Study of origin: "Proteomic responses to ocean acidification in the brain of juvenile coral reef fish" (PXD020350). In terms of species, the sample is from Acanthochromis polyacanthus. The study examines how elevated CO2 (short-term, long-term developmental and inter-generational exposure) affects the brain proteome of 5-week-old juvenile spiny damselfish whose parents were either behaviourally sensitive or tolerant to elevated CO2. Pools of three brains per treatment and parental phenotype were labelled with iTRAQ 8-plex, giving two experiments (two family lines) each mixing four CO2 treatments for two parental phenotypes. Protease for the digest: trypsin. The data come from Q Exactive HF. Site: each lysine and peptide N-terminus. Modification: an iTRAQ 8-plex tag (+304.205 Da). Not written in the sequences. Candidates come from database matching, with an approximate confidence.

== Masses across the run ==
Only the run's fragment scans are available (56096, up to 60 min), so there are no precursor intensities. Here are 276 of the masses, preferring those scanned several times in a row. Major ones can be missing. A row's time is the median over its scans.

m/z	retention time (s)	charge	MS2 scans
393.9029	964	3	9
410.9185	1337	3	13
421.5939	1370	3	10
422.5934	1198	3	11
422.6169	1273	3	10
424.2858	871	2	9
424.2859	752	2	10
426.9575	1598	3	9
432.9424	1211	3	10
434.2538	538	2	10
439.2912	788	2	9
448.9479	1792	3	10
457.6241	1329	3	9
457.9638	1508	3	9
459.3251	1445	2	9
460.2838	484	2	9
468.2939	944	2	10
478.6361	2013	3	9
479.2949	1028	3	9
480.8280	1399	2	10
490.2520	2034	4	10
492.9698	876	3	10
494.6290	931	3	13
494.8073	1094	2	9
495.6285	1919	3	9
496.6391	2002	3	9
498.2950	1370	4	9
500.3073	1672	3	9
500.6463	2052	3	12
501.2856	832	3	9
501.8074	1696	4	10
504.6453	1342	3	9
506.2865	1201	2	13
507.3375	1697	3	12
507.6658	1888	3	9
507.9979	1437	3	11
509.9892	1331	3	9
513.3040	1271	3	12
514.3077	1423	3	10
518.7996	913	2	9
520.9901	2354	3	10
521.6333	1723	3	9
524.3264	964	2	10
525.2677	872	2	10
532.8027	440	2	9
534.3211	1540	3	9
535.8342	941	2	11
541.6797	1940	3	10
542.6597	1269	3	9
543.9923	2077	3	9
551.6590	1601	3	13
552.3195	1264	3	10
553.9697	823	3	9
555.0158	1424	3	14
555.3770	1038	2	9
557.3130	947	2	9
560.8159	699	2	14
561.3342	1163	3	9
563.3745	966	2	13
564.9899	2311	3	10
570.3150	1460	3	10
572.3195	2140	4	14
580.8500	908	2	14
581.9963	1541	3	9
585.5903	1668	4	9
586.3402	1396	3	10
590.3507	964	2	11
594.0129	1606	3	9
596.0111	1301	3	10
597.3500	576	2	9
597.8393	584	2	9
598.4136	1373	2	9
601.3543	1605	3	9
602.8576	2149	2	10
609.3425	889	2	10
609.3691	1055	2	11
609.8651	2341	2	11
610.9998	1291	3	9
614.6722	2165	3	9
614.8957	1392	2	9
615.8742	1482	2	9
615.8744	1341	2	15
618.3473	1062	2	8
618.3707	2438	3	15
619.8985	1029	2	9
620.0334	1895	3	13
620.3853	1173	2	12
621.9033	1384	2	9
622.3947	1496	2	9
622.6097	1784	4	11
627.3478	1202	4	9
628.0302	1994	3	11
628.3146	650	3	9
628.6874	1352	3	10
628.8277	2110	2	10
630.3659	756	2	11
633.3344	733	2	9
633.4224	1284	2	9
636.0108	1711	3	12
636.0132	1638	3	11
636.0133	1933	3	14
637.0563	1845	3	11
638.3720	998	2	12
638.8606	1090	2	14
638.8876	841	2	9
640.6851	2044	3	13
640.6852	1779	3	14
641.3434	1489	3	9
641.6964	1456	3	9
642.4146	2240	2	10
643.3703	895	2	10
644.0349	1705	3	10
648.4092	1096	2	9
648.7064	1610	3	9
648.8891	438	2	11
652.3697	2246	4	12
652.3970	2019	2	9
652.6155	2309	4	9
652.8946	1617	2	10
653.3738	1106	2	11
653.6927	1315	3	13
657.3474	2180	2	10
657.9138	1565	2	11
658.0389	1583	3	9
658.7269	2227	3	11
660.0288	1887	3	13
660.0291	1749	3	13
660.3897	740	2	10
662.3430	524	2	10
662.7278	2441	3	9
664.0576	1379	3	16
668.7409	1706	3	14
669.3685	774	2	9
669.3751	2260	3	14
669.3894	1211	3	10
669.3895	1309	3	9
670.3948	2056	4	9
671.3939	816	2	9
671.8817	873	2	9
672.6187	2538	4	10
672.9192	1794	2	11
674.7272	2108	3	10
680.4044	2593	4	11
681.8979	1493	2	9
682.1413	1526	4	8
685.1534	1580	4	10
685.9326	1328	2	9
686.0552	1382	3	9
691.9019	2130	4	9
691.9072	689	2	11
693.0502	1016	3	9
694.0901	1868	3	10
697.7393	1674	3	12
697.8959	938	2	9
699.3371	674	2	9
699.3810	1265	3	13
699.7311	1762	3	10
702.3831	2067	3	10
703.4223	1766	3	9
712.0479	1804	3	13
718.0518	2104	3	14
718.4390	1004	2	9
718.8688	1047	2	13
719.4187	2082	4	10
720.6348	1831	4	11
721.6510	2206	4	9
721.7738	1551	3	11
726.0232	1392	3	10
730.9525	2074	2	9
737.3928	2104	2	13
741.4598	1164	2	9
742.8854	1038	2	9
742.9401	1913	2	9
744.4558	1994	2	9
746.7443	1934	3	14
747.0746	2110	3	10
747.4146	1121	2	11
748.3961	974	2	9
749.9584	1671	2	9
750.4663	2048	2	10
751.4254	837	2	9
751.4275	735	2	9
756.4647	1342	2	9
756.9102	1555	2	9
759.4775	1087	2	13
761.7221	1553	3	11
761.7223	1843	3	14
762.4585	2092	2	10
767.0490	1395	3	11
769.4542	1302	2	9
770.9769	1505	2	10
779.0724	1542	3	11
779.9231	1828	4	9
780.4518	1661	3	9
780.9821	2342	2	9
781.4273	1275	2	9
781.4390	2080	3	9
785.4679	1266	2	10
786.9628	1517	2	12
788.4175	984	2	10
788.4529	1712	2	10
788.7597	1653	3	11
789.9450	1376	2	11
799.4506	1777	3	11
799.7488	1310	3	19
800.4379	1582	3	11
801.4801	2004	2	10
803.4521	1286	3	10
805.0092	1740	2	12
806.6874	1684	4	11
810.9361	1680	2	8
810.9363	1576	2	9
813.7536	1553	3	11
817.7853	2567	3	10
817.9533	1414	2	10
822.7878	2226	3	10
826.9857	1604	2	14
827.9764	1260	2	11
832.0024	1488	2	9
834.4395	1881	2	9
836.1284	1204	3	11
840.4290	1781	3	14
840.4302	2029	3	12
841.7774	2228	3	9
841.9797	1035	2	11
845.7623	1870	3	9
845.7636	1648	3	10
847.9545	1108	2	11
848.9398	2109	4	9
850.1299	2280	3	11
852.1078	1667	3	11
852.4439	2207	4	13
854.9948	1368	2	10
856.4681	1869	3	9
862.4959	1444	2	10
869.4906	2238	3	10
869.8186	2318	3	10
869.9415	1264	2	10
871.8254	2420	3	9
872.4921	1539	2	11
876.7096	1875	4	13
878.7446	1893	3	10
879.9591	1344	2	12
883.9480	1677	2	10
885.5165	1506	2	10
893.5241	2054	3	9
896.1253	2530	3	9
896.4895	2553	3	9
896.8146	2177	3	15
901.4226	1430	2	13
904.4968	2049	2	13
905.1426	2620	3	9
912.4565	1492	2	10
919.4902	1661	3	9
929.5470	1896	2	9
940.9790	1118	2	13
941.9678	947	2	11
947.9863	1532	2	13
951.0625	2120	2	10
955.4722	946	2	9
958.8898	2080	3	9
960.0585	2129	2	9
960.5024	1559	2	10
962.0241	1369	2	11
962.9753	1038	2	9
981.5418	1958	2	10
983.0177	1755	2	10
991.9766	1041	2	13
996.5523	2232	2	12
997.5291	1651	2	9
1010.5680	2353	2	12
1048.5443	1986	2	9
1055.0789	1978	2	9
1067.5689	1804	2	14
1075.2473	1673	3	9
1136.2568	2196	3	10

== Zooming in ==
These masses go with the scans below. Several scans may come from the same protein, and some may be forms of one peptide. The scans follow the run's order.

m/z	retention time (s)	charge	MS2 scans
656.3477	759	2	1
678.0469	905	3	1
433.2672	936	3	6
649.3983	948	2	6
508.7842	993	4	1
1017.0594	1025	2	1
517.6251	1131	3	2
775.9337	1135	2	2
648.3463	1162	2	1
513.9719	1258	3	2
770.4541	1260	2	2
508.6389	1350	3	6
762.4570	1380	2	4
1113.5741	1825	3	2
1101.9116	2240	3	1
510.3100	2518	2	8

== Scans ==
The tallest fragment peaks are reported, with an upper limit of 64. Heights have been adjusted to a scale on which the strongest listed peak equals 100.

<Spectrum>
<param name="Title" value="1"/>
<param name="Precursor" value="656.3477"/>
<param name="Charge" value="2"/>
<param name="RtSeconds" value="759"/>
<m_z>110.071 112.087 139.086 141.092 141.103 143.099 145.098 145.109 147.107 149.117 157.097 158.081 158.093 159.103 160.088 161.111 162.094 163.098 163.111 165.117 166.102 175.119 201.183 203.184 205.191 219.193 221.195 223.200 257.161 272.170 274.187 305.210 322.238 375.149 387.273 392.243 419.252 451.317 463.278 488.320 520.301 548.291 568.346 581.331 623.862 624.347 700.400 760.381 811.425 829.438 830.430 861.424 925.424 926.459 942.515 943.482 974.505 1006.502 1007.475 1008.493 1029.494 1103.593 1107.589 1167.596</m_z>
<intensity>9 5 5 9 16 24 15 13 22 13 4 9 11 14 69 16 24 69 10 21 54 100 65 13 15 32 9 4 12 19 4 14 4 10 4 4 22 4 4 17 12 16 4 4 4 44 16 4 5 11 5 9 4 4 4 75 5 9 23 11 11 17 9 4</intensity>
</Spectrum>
Peak annotations: Imm-R-NH3 = 112.087; y1-NH3 = 158.093; y1 = 175.119; y2-NH3 = 257.161; y2 = 274.187; intact tag = 305.210; y3 = 387.273; b1 = 419.252; y4 = 488.320; a2 = 520.301; b2 = 548.291; parent-CH4SO²⁺ = 624.347; y6-CH4SO = 700.400; b4-CH4SO = 760.381; y7-CH4SO = 829.438; b5-CH4SO = 861.424; b5 = 925.424; b6-CH4SO = 974.505
Top candidate: NEM(ox)ETLVR
Assignment confidence: 99%
Competing matches: none found

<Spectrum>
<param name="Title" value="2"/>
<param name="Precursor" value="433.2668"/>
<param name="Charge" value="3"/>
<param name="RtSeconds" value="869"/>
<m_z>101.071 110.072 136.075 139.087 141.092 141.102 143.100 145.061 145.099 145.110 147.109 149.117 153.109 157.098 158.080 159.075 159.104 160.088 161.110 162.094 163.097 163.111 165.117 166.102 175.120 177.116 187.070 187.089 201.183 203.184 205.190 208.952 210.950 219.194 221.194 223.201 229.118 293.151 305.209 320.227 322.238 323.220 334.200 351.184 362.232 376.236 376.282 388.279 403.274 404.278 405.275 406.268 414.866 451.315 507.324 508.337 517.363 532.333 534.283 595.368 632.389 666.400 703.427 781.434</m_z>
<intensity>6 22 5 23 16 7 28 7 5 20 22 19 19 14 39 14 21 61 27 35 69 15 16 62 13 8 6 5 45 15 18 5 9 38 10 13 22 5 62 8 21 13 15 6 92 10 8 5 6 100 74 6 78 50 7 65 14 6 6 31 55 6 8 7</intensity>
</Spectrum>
Peak annotations: intact tag = 305.209; a1 = 376.282; b1 = 404.278; y1 = 451.315; y2 = 508.337; b2 = 517.363; y3 = 595.368; b3 = 632.389; y4 = 666.400; b4 = 703.427; y5 = 781.434
Top candidate: VIDASGK
Assignment confidence: 99%
Competing matches: none found

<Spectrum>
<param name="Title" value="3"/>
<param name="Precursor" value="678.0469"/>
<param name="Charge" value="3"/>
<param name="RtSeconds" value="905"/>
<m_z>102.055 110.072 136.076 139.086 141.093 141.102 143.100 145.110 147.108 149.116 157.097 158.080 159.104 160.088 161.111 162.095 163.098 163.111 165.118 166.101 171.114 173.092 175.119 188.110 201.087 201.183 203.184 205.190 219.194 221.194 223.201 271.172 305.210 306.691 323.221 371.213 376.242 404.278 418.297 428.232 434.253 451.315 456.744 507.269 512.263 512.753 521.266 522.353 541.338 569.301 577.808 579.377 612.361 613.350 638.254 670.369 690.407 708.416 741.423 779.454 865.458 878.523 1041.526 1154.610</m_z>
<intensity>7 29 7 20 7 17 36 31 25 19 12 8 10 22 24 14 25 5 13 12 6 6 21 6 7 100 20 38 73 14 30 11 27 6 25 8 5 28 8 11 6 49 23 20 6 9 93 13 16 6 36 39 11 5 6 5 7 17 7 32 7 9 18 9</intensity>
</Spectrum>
Peak annotations: Imm-E = 102.055; Imm-H = 110.072; b2²⁺ = 271.172; intact tag = 305.210; b3²⁺ = 306.691; b4²⁺ = 371.213; b1 = 404.278; b5²⁺ = 428.232; y1 = 451.315; b6²⁺ = 456.744; b7-H2O²⁺ = 512.263; b7-NH3²⁺ = 512.753; b7²⁺ = 521.266; y2 = 522.353; b2 = 541.338; b8-NH3²⁺ = 569.301; b8²⁺ = 577.808; y3 = 579.377; y4-H2O = 690.407; y4 = 708.416; b4 = 741.423; y5 = 779.454; y6 = 878.523; b7 = 1041.526; b8 = 1154.610
Top candidate: VHAENGELVAEGAK
Assignment confidence: 99%
Competing matches: none found

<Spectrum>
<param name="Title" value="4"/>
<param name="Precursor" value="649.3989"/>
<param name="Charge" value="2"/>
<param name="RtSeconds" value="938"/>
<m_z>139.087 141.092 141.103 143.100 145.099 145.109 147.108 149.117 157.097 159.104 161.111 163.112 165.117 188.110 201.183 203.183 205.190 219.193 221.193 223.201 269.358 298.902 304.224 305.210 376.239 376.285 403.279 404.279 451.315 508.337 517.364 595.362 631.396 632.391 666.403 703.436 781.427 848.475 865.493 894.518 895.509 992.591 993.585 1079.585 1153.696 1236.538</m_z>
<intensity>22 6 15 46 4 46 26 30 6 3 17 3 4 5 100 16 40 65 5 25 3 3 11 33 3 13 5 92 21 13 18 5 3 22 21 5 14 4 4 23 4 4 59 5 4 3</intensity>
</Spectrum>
The same neutral mass as scan 2, at another charge. The peaks in common include that scan's b2, b3, b4, y1, y2, y3, y4 and y5.
Peak annotations: intact tag = 305.210; a1 = 376.285; b1 = 404.279; y1 = 451.315; y2 = 508.337; b2 = 517.364; y3 = 595.362; b3 = 632.391; y4 = 666.403; b4 = 703.436; y5 = 781.427; y6 = 894.518
Top candidate: VIDASGK
Assignment confidence: 99%
Competing matches: none found

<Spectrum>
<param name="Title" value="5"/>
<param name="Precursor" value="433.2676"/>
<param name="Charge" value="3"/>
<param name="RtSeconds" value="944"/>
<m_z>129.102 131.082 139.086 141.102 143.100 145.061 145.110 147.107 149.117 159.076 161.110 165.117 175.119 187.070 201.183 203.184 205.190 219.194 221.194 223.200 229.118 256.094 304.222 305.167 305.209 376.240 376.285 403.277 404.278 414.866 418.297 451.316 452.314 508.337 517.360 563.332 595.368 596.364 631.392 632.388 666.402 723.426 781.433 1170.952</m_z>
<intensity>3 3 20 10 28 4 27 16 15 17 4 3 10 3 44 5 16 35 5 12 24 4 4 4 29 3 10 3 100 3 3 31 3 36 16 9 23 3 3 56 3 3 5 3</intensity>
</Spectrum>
Same neutral mass as scan 4, at another charge and at about the same time. The peaks in common include that scan's b1, b2, b3, y1, y2, y3, y4 and y5.
Peak annotations: int. AS-CO = 131.082; int. SG = 145.061; int. AS = 159.076; int. DA = 187.070; int. ID = 229.118; intact tag = 305.209; a1 = 376.285; b1 = 404.278; y1 = 451.316; y2 = 508.337; b2 = 517.360; y3 = 595.368; b3 = 632.388; y4 = 666.402; y5 = 781.433
Top candidate: VIDASGK
Assignment confidence: 99%
Competing matches: none found

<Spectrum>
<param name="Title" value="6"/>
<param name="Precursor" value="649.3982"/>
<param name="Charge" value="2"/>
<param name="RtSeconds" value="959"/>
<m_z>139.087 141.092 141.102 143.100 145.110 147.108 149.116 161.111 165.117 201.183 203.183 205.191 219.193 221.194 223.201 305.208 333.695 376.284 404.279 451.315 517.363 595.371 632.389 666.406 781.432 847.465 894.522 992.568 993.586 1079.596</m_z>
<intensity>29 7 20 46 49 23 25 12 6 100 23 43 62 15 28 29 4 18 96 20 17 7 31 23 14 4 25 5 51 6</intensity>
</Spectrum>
Same neutral mass as scan 5, at another charge and at about the same time. Recurring here: that scan's b1, b2, b3, y1, y3, y4 and y5.
Peak annotations: a1 = 376.284; b1 = 404.279; y1 = 451.315; b2 = 517.363; y3 = 595.371; b3 = 632.389; y4 = 666.406; y5 = 781.432; y6 = 894.522
Top candidate: VIDASGK
Assignment confidence: 99%
Competing matches: none found

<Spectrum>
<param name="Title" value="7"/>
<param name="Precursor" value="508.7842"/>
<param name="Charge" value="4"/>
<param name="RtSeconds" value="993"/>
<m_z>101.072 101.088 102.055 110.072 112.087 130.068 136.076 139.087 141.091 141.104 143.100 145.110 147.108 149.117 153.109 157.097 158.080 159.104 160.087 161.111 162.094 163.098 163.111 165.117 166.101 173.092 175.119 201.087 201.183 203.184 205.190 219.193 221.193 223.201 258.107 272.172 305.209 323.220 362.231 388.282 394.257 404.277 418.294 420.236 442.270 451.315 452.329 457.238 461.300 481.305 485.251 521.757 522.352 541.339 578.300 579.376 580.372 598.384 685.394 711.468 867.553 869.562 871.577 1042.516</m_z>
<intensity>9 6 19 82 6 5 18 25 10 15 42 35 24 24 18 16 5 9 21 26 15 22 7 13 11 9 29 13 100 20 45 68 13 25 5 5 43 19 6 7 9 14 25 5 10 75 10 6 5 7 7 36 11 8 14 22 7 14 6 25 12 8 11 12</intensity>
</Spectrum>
Same neutral mass as scan 3, at another charge. Shared peaks include that scan's b1, b2, y1, y2 and y3.
Peak annotations: Imm-E = 102.055; Imm-H = 110.072; intact tag = 305.209; b1 = 404.277; y1 = 451.315; y2 = 522.352; b2 = 541.339; y3 = 579.376
Top candidate: VHAENGELVAEGAK
Assignment confidence: 90%
Competing matches: none found

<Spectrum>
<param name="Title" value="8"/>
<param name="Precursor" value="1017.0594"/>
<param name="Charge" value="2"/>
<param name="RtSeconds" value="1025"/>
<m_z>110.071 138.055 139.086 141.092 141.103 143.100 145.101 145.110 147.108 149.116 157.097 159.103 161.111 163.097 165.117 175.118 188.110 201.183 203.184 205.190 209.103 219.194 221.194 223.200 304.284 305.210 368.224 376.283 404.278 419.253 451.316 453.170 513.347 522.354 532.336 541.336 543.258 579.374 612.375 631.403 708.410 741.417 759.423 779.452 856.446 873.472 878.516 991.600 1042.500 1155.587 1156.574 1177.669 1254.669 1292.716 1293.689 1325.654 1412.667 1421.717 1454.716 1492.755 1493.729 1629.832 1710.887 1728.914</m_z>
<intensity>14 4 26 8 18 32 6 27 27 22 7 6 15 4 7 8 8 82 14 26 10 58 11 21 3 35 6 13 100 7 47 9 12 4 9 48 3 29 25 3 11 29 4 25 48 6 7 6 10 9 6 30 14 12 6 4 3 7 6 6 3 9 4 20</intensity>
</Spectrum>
Compared with scan 3, the neutral mass is about 0.99 Da heavier. The peaks in common include that scan's b2, b4, y1, y2, y3, y4, y5 and y6. Shifted by that mass: scan 3's b7 to 1042.500, b8 to 1155.587.
Peak annotations: Imm-H = 110.071; int. HA = 209.103; intact tag = 305.210; a1 = 376.283; b1 = 404.278; y1 = 451.316; int. HAEN(deam) = 453.170; a2 = 513.347; y2 = 522.354; b2 = 541.336; y3 = 579.374; b3 = 612.375; y4 = 708.410; b4 = 741.417; y5 = 779.452; b5 = 856.446; y6 = 878.516; y7 = 991.600; b7 = 1042.500; b8 = 1155.587; y9 = 1177.669; b9 = 1254.669; y10 = 1292.716; y11 = 1421.717; b11 = 1454.716; y12 = 1492.755; b12-H2O = 1493.729; y13 = 1629.832
Top candidate: VHAEN(deam)GELVAEGAK
Assignment confidence: 99%
Competing matches: none found

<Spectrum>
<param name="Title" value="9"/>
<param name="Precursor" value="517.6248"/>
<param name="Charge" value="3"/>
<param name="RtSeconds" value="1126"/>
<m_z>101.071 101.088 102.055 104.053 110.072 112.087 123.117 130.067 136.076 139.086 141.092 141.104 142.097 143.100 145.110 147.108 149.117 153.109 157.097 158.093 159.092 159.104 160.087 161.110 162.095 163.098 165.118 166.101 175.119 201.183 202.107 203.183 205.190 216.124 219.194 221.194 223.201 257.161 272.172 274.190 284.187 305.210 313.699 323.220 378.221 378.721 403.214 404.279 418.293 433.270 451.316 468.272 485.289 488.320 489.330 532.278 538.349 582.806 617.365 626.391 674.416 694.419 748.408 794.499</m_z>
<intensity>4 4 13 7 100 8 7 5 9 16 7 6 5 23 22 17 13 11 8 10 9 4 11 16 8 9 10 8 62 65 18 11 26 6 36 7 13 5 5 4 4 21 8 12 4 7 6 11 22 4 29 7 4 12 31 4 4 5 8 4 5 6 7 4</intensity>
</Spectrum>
Compared with scan 1, the neutral mass is about 239.17 Da heavier. Recurring here: that scan's y1, y2 and y4.
Peak annotations: Imm-E = 102.055; Imm-M = 104.053; Imm-R-NH3 = 112.087; y1-NH3 = 158.093; y1 = 175.119; y2-NH3 = 257.161; y2 = 274.190; b1 = 404.279; y4 = 488.320; b6²⁺ = 532.278; b7²⁺ = 582.806; y5 = 617.365; b3 = 674.416; y6 = 748.408
Top candidate: VRNEMETLVR
Assignment confidence: 99%
Competing matches: none found

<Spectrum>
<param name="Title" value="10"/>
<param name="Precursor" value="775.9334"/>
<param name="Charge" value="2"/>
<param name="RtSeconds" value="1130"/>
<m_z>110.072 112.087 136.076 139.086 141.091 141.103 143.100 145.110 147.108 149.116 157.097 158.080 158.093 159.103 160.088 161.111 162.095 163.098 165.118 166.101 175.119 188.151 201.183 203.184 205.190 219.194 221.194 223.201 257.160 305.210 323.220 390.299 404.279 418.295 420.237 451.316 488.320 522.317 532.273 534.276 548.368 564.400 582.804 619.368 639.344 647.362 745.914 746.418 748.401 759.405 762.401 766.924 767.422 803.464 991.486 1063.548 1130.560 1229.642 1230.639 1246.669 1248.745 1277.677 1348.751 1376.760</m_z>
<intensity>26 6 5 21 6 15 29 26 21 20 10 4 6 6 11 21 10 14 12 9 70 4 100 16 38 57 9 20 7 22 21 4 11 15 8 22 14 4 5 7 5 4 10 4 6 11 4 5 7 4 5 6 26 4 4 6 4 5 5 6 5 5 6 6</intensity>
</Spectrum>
Same neutral mass as scan 9, in a different charge state and at about the same time. Shared peaks include that scan's b1, b6²⁺, b7²⁺, y1, y4 and y6.
Peak annotations: Imm-R-NH3 = 112.087; y1-NH3 = 158.093; y1 = 175.119; y2-NH3 = 257.160; intact tag = 305.210; b1 = 404.279; y4 = 488.320; b6²⁺ = 532.273; b7²⁺ = 582.804; b8²⁺ = 639.344; y6 = 748.401; parent-H2O²⁺ = 766.924; parent-NH3²⁺ = 767.422; b4 = 803.464; y8 = 991.486; b6 = 1063.548; y9-NH3 = 1130.560; b8 = 1277.677; a9 = 1348.751; b9 = 1376.760
Top candidate: VRNEMETLVR
Assignment confidence: 99%
Competing matches: none found

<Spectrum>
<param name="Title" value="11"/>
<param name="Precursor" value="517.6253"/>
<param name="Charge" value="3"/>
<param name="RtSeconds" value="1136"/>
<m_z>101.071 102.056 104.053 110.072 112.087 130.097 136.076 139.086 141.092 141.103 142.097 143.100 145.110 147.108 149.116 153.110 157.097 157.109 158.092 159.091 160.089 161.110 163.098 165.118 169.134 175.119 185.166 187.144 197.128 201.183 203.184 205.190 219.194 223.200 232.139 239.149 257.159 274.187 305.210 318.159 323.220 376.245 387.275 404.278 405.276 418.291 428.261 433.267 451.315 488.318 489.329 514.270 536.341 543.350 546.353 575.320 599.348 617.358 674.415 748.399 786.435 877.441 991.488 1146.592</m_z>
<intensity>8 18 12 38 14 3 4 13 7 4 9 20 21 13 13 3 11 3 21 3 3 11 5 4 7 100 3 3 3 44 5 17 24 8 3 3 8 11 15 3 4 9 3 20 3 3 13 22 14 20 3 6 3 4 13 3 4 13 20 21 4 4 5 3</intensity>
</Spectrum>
The same precursor as scan 9 and at about the same time. Recurring here: that scan's b1, b3, y1, y2, y4, y5 and y6.
Peak annotations: Imm-E = 102.056; Imm-M = 104.053; Imm-R-NH3 = 112.087; y1-H2O = 157.109; y1-NH3 = 158.092; y1 = 175.119; y2-NH3 = 257.159; y2 = 274.187; intact tag = 305.210; y3 = 387.275; b1 = 404.278; y4 = 488.318; b2-NH3 = 543.350; y5-H2O = 599.348; y5 = 617.358; b3 = 674.415; y6 = 748.399; b4-NH3 = 786.435; y7 = 877.441; y8 = 991.488; b7-H2O = 1146.592
Top candidate: VRNEMETLVR
Assignment confidence: 99%
Competing matches: none found

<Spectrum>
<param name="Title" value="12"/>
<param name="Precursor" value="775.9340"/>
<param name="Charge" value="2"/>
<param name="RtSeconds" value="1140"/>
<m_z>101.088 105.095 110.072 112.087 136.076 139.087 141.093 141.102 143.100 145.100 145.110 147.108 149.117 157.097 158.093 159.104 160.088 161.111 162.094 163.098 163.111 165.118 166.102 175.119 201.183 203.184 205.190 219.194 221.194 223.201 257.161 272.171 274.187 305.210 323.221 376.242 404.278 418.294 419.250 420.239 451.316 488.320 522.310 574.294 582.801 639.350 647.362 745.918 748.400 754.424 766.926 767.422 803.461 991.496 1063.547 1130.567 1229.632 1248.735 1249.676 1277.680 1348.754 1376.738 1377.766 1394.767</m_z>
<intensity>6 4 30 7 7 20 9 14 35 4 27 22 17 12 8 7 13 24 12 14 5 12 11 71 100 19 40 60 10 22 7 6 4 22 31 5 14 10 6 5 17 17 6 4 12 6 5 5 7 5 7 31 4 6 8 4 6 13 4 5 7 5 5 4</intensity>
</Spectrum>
The same neutral mass as scan 11, at another charge and at about the same time. The peaks in common include that scan's b1, y1, y2, y4, y6 and y8.
Peak annotations: Imm-R-NH3 = 112.087; y1-NH3 = 158.093; y1 = 175.119; y2-NH3 = 257.161; y2 = 274.187; intact tag = 305.210; b1 = 404.278; y4 = 488.320; y9²⁺ = 574.294; b7²⁺ = 582.801; b8²⁺ = 639.350; y6 = 748.400; parent-H2O²⁺ = 766.926; parent-NH3²⁺ = 767.422; b4 = 803.461; y8 = 991.496; b6 = 1063.547; y9-NH3 = 1130.567; b8 = 1277.680; a9 = 1348.754; b9 = 1376.738
Top candidate: VRNEMETLVR
Assignment confidence: 99%
Competing matches: none found

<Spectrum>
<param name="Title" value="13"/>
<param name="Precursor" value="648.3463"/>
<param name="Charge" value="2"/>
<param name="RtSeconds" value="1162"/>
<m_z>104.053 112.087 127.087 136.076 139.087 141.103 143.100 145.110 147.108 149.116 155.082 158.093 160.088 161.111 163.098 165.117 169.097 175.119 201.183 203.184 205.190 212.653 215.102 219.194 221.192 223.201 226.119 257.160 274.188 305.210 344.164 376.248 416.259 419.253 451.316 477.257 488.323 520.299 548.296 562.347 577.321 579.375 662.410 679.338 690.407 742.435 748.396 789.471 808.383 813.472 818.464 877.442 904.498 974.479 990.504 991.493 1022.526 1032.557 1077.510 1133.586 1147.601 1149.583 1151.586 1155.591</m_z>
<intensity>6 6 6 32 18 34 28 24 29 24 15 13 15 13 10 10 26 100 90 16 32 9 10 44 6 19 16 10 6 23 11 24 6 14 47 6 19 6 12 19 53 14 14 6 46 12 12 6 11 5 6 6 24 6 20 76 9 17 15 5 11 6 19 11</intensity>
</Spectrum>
Compared with scan 1, this peptide measures about 16.00 Da lighter. Shared peaks include that scan's b1, b2, y1, y2 and y4.
Peak annotations: Imm-M = 104.053; Imm-R-NH3 = 112.087; y1-NH3 = 158.093; y1 = 175.119; y2-NH3 = 257.160; y2 = 274.188; intact tag = 305.210; b1 = 419.253; y4 = 488.323; a2 = 520.299; b2 = 548.296; b3 = 679.338; y6 = 748.396; b4 = 808.383; y7 = 877.442; b6 = 1022.526
Top candidate: NEMETLVR
Assignment confidence: 99%
Competing matches: none found
Probable co-eluting peptide: ASGGIVDAGPAYQK [z=3] - y1 = 451.316; b4 = 577.321; y2 = 579.375; b5 = 690.407; y3 = 742.435; b6 = 789.471; y4 = 813.472; b7 = 904.498; b9 = 1032.557

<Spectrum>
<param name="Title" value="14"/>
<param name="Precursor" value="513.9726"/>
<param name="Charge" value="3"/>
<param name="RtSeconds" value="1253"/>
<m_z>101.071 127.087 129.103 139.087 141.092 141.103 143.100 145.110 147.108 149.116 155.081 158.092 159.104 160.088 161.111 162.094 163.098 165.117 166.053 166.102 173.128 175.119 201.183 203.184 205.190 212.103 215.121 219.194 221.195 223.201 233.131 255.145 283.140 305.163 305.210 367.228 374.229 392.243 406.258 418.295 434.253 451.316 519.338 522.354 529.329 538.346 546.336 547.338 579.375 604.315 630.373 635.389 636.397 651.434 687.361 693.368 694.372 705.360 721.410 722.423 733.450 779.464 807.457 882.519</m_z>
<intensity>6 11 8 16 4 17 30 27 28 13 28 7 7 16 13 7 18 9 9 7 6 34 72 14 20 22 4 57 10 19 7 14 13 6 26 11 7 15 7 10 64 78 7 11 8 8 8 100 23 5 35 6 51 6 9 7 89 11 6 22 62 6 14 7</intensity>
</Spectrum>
Peak annotations: int. PG-CO = 127.087; int. PG = 155.081; int. PGG = 212.103; int. PGGA = 283.140; intact tag = 305.210; y5²⁺ = 367.228; a1 = 406.258; b1 = 434.253; y1 = 451.316; a2 = 519.338; y2 = 522.354; b2-H2O = 529.329; b2 = 547.338; y3 = 579.375; b3-CH4SO = 630.373; y4 = 636.397; b3 = 694.372; y5 = 733.450; a4 = 779.464; b4 = 807.457
Top candidate: ELM(ox)IPGGAK
Assignment confidence: 99%
Competing matches: none found

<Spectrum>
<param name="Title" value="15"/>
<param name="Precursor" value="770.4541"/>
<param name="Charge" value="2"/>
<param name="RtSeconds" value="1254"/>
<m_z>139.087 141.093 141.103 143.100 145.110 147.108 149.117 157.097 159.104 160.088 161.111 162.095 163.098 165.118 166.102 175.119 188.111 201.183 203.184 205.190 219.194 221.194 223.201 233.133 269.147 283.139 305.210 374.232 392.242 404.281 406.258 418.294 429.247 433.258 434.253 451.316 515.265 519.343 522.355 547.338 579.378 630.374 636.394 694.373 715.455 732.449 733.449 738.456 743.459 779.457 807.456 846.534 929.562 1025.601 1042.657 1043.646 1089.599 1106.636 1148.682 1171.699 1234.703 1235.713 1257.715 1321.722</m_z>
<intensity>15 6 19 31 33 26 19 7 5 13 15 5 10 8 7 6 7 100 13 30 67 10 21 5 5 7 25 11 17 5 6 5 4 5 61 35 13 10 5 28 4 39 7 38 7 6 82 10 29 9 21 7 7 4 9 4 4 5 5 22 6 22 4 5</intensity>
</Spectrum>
The same neutral mass as scan 14, in a different charge state and at about the same time. Recurring here: that scan's b2, b3, b4, y1, y2, y3, y4 and y5.
Peak annotations: int. PGGA = 283.139; intact tag = 305.210; a1 = 406.258; b1 = 434.253; y1 = 451.316; a2 = 519.343; y2 = 522.355; b2 = 547.338; y3 = 579.378; b3-CH4SO = 630.374; y4 = 636.394; b3 = 694.373; y5 = 733.449; parent-CH4SO²⁺ = 738.456; b4-CH4SO = 743.459; a4 = 779.457; b4 = 807.456; y6 = 846.534; y8-CH4SO = 1042.657; b8 = 1089.599
Top candidate: ELM(ox)IPGGAK
Assignment confidence: 99%
Competing matches: none found

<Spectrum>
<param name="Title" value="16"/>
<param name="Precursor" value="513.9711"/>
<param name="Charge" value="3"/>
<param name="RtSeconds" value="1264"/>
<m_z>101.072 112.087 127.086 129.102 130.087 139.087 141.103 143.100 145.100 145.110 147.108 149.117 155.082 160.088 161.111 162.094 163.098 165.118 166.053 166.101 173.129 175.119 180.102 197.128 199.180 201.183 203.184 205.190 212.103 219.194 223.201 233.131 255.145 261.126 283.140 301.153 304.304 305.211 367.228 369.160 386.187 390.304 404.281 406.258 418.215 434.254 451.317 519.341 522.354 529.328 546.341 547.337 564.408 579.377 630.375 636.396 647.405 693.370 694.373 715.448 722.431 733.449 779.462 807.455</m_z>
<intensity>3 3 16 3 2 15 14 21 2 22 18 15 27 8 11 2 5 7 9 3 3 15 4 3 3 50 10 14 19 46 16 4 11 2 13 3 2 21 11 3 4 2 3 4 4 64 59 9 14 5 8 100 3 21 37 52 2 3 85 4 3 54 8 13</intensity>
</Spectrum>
The same neutral mass as scan 15, in a different charge state and at about the same time. Recurring here: that scan's b2, b3, b4, y1, y2, y3, y4 and y5.
Peak annotations: int. PG-CO = 127.086; int. PG = 155.082; int. PGG = 212.103; int. LM(ox)-CO = 233.131; int. LM(ox) = 261.126; int. PGGA = 283.140; intact tag = 305.211; y5²⁺ = 367.228; a1 = 406.258; b1 = 434.254; y1 = 451.317; a2 = 519.341; y2 = 522.354; b2-H2O = 529.328; b2 = 547.337; y3 = 579.377; b3-CH4SO = 630.375; y4 = 636.396; b3 = 694.373; y5 = 733.449; a4 = 779.462; b4 = 807.455
Top candidate: ELM(ox)IPGGAK
Assignment confidence: 99%
Competing matches: none found

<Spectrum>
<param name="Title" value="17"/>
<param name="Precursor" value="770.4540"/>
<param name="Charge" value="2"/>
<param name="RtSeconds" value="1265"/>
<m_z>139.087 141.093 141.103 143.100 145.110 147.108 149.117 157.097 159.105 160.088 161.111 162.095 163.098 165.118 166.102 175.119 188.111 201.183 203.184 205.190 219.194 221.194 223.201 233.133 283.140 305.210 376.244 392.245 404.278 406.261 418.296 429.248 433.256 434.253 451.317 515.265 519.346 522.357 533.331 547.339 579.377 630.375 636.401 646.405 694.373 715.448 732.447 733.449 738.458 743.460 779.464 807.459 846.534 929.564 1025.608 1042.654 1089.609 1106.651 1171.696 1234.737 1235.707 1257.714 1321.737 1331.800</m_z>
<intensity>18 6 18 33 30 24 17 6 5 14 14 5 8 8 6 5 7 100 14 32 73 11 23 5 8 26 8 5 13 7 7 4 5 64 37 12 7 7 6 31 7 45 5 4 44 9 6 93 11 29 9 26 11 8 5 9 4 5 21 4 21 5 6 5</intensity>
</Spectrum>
Same precursor as scan 15 and at about the same time. Shared peaks include that scan's b3, b4, y1, y2, y3, y4, y5 and y6.
Peak annotations: int. PGGA = 283.140; intact tag = 305.210; a1 = 406.261; b1 = 434.253; y1 = 451.317; a2 = 519.346; y2 = 522.357; b2 = 547.339; y3 = 579.377; b3-CH4SO = 630.375; y4 = 636.401; b3 = 694.373; y5 = 733.449; parent-CH4SO²⁺ = 738.458; b4-CH4SO = 743.460; a4 = 779.464; b4 = 807.459; y6 = 846.534; y8-CH4SO = 1042.654; y8 = 1106.651
Top candidate: ELM(ox)IPGGAK
Assignment confidence: 99%
Competing matches: none found

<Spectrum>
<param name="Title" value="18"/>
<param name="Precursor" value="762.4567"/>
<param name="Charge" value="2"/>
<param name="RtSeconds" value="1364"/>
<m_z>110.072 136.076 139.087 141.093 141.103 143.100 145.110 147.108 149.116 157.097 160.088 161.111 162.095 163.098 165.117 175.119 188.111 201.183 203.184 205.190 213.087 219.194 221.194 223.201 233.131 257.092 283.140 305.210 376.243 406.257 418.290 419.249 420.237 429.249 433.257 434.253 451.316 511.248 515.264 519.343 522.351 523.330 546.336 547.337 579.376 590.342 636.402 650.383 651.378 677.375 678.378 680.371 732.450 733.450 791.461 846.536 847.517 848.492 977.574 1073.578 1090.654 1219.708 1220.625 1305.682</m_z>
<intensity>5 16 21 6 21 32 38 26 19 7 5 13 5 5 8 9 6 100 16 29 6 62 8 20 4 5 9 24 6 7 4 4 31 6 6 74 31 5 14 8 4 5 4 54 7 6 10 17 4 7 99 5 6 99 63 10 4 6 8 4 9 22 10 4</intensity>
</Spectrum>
Compared with scan 16, this peptide measures about 15.99 Da lighter. The peaks in common include scan 16's b1, b2, y1, y2, y3, y4 and y5. Moved by the same mass: scan 16's b3 to 678.378, b4 to 791.461.
Peak annotations: int. PGGA = 283.140; intact tag = 305.210; a1 = 406.257; b1 = 434.253; y1 = 451.316; a2 = 519.343; y2 = 522.351; b2 = 547.337; y3 = 579.376; y4 = 636.402; a3 = 650.383; b3 = 678.378; y5 = 733.450; b4 = 791.461; y6 = 846.536; y7 = 977.574; y8 = 1090.654
Top candidate: ELMIPGGAK
Assignment confidence: 99%
Competing matches: none found

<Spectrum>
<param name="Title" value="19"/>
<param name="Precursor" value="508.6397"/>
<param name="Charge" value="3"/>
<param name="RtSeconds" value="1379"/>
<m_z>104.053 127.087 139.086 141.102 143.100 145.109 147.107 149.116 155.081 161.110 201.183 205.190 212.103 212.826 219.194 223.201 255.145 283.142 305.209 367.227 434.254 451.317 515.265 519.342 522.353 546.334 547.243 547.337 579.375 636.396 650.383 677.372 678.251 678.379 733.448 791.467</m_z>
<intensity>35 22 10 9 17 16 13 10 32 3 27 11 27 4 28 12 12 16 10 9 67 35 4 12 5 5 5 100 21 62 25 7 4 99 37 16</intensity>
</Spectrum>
The same neutral mass as scan 18, in a different charge state and at about the same time. Recurring here: that scan's b2, b3, b4, y1, y2, y3, y4 and y5.
Peak annotations: Imm-M = 104.053; int. PG-CO = 127.087; int. PG = 155.081; int. PGG = 212.103; int. PGGA = 283.142; intact tag = 305.209; y5²⁺ = 367.227; b1 = 434.254; y1 = 451.317; a2 = 519.342; y2 = 522.353; b2 = 547.337; y3 = 579.375; y4 = 636.396; a3 = 650.383; b3 = 678.379; y5 = 733.448; b4 = 791.467
Top candidate: ELMIPGGAK
Assignment confidence: 99%
Competing matches: none found

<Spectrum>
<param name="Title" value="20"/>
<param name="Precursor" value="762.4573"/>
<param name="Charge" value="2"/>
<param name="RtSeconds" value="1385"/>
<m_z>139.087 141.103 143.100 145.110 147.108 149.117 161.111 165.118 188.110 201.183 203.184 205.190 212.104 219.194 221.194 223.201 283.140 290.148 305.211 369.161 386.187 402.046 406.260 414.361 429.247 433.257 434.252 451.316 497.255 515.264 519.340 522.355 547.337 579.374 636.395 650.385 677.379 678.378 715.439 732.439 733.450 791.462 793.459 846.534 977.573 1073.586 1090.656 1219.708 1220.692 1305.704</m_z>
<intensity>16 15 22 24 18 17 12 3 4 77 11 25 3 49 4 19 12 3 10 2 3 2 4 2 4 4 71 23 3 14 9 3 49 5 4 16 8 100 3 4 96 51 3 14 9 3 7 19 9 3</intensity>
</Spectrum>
The same precursor as scan 18 and at about the same time. Recurring here: that scan's y1, y2, y3, y4, y5, y6, y7 and y8.
Peak annotations: int. PGG = 212.104; int. PGGA = 283.140; intact tag = 305.211; a1 = 406.260; b1 = 434.252; y1 = 451.316; a2 = 519.340; y2 = 522.355; b2 = 547.337; y3 = 579.374; y4 = 636.395; a3 = 650.385; b3 = 678.378; y5 = 733.450; b4 = 791.462; y6 = 846.534; y7 = 977.573; b8 = 1073.586; y8 = 1090.656
Top candidate: ELMIPGGAK
Assignment confidence: 99%
Competing matches: none found

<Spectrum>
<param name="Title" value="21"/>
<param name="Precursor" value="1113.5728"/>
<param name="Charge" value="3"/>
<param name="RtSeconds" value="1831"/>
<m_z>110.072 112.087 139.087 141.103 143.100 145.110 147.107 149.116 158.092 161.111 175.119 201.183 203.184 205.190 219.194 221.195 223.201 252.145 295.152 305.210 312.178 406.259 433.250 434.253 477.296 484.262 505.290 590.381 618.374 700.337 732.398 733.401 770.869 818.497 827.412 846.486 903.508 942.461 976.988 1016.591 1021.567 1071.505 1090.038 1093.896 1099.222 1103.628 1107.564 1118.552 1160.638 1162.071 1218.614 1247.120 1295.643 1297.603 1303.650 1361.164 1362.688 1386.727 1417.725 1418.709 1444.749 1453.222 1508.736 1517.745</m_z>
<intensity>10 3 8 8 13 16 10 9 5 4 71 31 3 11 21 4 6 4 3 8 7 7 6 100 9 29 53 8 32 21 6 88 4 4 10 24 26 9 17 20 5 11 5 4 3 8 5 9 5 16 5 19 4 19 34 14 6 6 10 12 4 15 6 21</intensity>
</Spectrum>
Peak annotations: Imm-H = 110.072; Imm-R-NH3 = 112.087; y1-NH3 = 158.092; y1 = 175.119; y2-NH3 = 295.152; intact tag = 305.210; y2 = 312.178; a1 = 406.259; b1 = 434.253; a2 = 477.296; y4 = 484.262; b2 = 505.290; a3 = 590.381; b3 = 618.374; y6 = 700.337; b4 = 733.401; y13²⁺ = 770.869; a5 = 818.497; y14²⁺ = 827.412; b5 = 846.486; b6 = 903.508; y8 = 942.461; y17²⁺ = 976.988; b7 = 1016.591; b17²⁺ = 1021.567; y9 = 1071.505; y19²⁺ = 1090.038; b8 = 1103.628; parent-H2O³⁺ = 1107.564; y20²⁺ = 1118.552; b9 = 1160.638; y21²⁺ = 1162.071; y22²⁺ = 1218.614; y23²⁺ = 1247.120; y11 = 1297.603; y24²⁺ = 1303.650; y25²⁺ = 1361.164; b11 = 1386.727; y26²⁺ = 1417.725; y27²⁺ = 1453.222
Top candidate: EALDLGISGPEGIEISRPEELESEATHR
Assignment confidence: 99%
Competing matches: none found

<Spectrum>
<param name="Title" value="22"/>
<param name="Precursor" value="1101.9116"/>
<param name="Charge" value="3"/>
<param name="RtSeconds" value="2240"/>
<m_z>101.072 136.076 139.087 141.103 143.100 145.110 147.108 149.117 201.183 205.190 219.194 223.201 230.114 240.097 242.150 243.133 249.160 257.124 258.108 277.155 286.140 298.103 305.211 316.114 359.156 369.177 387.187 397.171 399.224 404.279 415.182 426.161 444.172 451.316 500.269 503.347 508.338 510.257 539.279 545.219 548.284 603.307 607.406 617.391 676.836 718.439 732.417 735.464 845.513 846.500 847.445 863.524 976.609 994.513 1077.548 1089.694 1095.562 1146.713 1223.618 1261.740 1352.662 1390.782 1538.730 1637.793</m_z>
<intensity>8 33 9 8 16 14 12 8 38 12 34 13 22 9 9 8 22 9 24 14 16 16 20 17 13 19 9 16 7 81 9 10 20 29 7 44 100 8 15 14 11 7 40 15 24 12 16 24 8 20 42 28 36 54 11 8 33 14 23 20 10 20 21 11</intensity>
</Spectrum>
Peak annotations: Imm-Q = 101.072; Imm-Y = 136.076; int. TQ = 230.114; int. QE-H2O = 240.097; int. IQ = 242.150; int. IE = 243.133; int. YI-CO = 249.160; int. QQ = 257.124; int. QE = 258.108; int. YI = 277.155; int. ADV = 286.140; int. EAD-H2O = 298.103; intact tag = 305.211; int. EAD = 316.114; int. TQE = 359.156; int. N(deam)GII = 399.224; b1 = 404.279; int. EADV = 415.182; int. VNDD = 444.172; y1 = 451.316; b2 = 503.347; y2 = 508.338; y3 = 607.406; b3 = 617.391; y4-NH3 = 718.439; b4 = 732.417; y4 = 735.464; y5-NH3 = 846.500; b5 = 847.445; y5 = 863.524; y6 = 976.609; b6 = 994.513; b7-H2O = 1077.548; y7 = 1089.694; b7 = 1095.562; y8 = 1146.713; b8 = 1223.618; y9 = 1261.740; b9 = 1352.662; y10 = 1390.782; b11 = 1538.730; b12 = 1637.793
Top candidate: VVNDDFTQEADVYIEN(deam)GIIQQVGK
Assignment confidence: 99%
Competing matches: none found

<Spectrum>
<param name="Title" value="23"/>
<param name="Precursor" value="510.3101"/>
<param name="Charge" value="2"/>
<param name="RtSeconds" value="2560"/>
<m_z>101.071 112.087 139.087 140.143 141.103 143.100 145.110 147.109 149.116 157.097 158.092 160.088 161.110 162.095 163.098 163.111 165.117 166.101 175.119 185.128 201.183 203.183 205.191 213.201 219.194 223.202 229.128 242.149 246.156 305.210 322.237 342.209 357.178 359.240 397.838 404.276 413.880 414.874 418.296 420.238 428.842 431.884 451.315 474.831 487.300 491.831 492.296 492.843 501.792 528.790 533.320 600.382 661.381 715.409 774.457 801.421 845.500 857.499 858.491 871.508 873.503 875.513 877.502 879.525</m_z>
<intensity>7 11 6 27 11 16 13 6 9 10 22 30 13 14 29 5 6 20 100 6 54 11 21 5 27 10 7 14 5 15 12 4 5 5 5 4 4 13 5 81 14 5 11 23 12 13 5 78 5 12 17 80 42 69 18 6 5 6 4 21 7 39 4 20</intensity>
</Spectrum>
Peak annotations: Imm-R-NH3 = 112.087; y1-NH3 = 158.092; y1 = 175.119; y2-NH3 = 229.128; int. IGA = 242.149; y2 = 246.156; intact tag = 305.210; y3-NH3 = 342.209; y3 = 359.240; b1 = 420.238; y5 = 487.300; parent-NH3²⁺ = 501.792; b2 = 533.320; y6 = 600.382; b4 = 661.381; b5 = 774.457; b6 = 845.500
Top candidate: DIGAIAR
Assignment confidence: 95%
Competing matches: none found

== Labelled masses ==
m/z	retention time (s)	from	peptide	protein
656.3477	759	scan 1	NEM(ox)ETLVR	Dihydropyrimidinase like 5b (A0A3Q1EZZ6)
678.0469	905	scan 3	VHAENGELVAEGAK	Dihydropyrimidinase like 5b (A0A3Q1EZZ6)
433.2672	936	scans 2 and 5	VIDASGK	Dihydropyrimidinase like 5b (A0A3Q1EZZ6)
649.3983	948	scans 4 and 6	VIDASGK	Dihydropyrimidinase like 5b (A0A3Q1EZZ6)
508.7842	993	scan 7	VHAENGELVAEGAK	Dihydropyrimidinase like 5b (A0A3Q1EZZ6)
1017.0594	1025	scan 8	VHAEN(deam)GELVAEGAK	Dihydropyrimidinase like 5b (A0A3Q1EZZ6)
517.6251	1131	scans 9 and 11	VRNEMETLVR	Dihydropyrimidinase like 5b (A0A3Q1EZZ6)
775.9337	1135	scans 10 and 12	VRNEMETLVR	Dihydropyrimidinase like 5b (A0A3Q1EZZ6)
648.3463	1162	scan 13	NEMETLVR	Dihydropyrimidinase like 5b (A0A3Q1EZZ6)
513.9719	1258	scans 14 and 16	ELM(ox)IPGGAK	Dihydropyrimidinase like 5b (A0A3Q1EZZ6)
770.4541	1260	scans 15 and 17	ELM(ox)IPGGAK	Dihydropyrimidinase like 5b (A0A3Q1EZZ6)
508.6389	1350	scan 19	ELMIPGGAK	Dihydropyrimidinase like 5b (A0A3Q1EZZ6)
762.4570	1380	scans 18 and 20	ELMIPGGAK	Dihydropyrimidinase like 5b (A0A3Q1EZZ6)
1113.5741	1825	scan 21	EALDLGISGPEGIEISRPEELESEATHR	Dihydropyrimidinase like 5b (A0A3Q1EZZ6)
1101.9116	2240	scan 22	VVNDDFTQEADVYIEN(deam)GIIQQVGK	Dihydropyrimidinase like 5b (A0A3Q1EZZ6)
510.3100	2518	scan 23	DIGAIAR	Dihydropyrimidinase like 5b (A0A3Q1EZZ6)

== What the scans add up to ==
- Scans 1, 2, 3, 4, 5, 6, 7, 8, 9, 10, 11, 12, 13, 14, 15, 16, 17, 18, 19, 20, 21, 22 and 23: 8 peptides of Dihydropyrimidinase like 5b (A0A3Q1EZZ6). These scans cover residues 17-56, 141-150 and 183-231 of its 568 residues.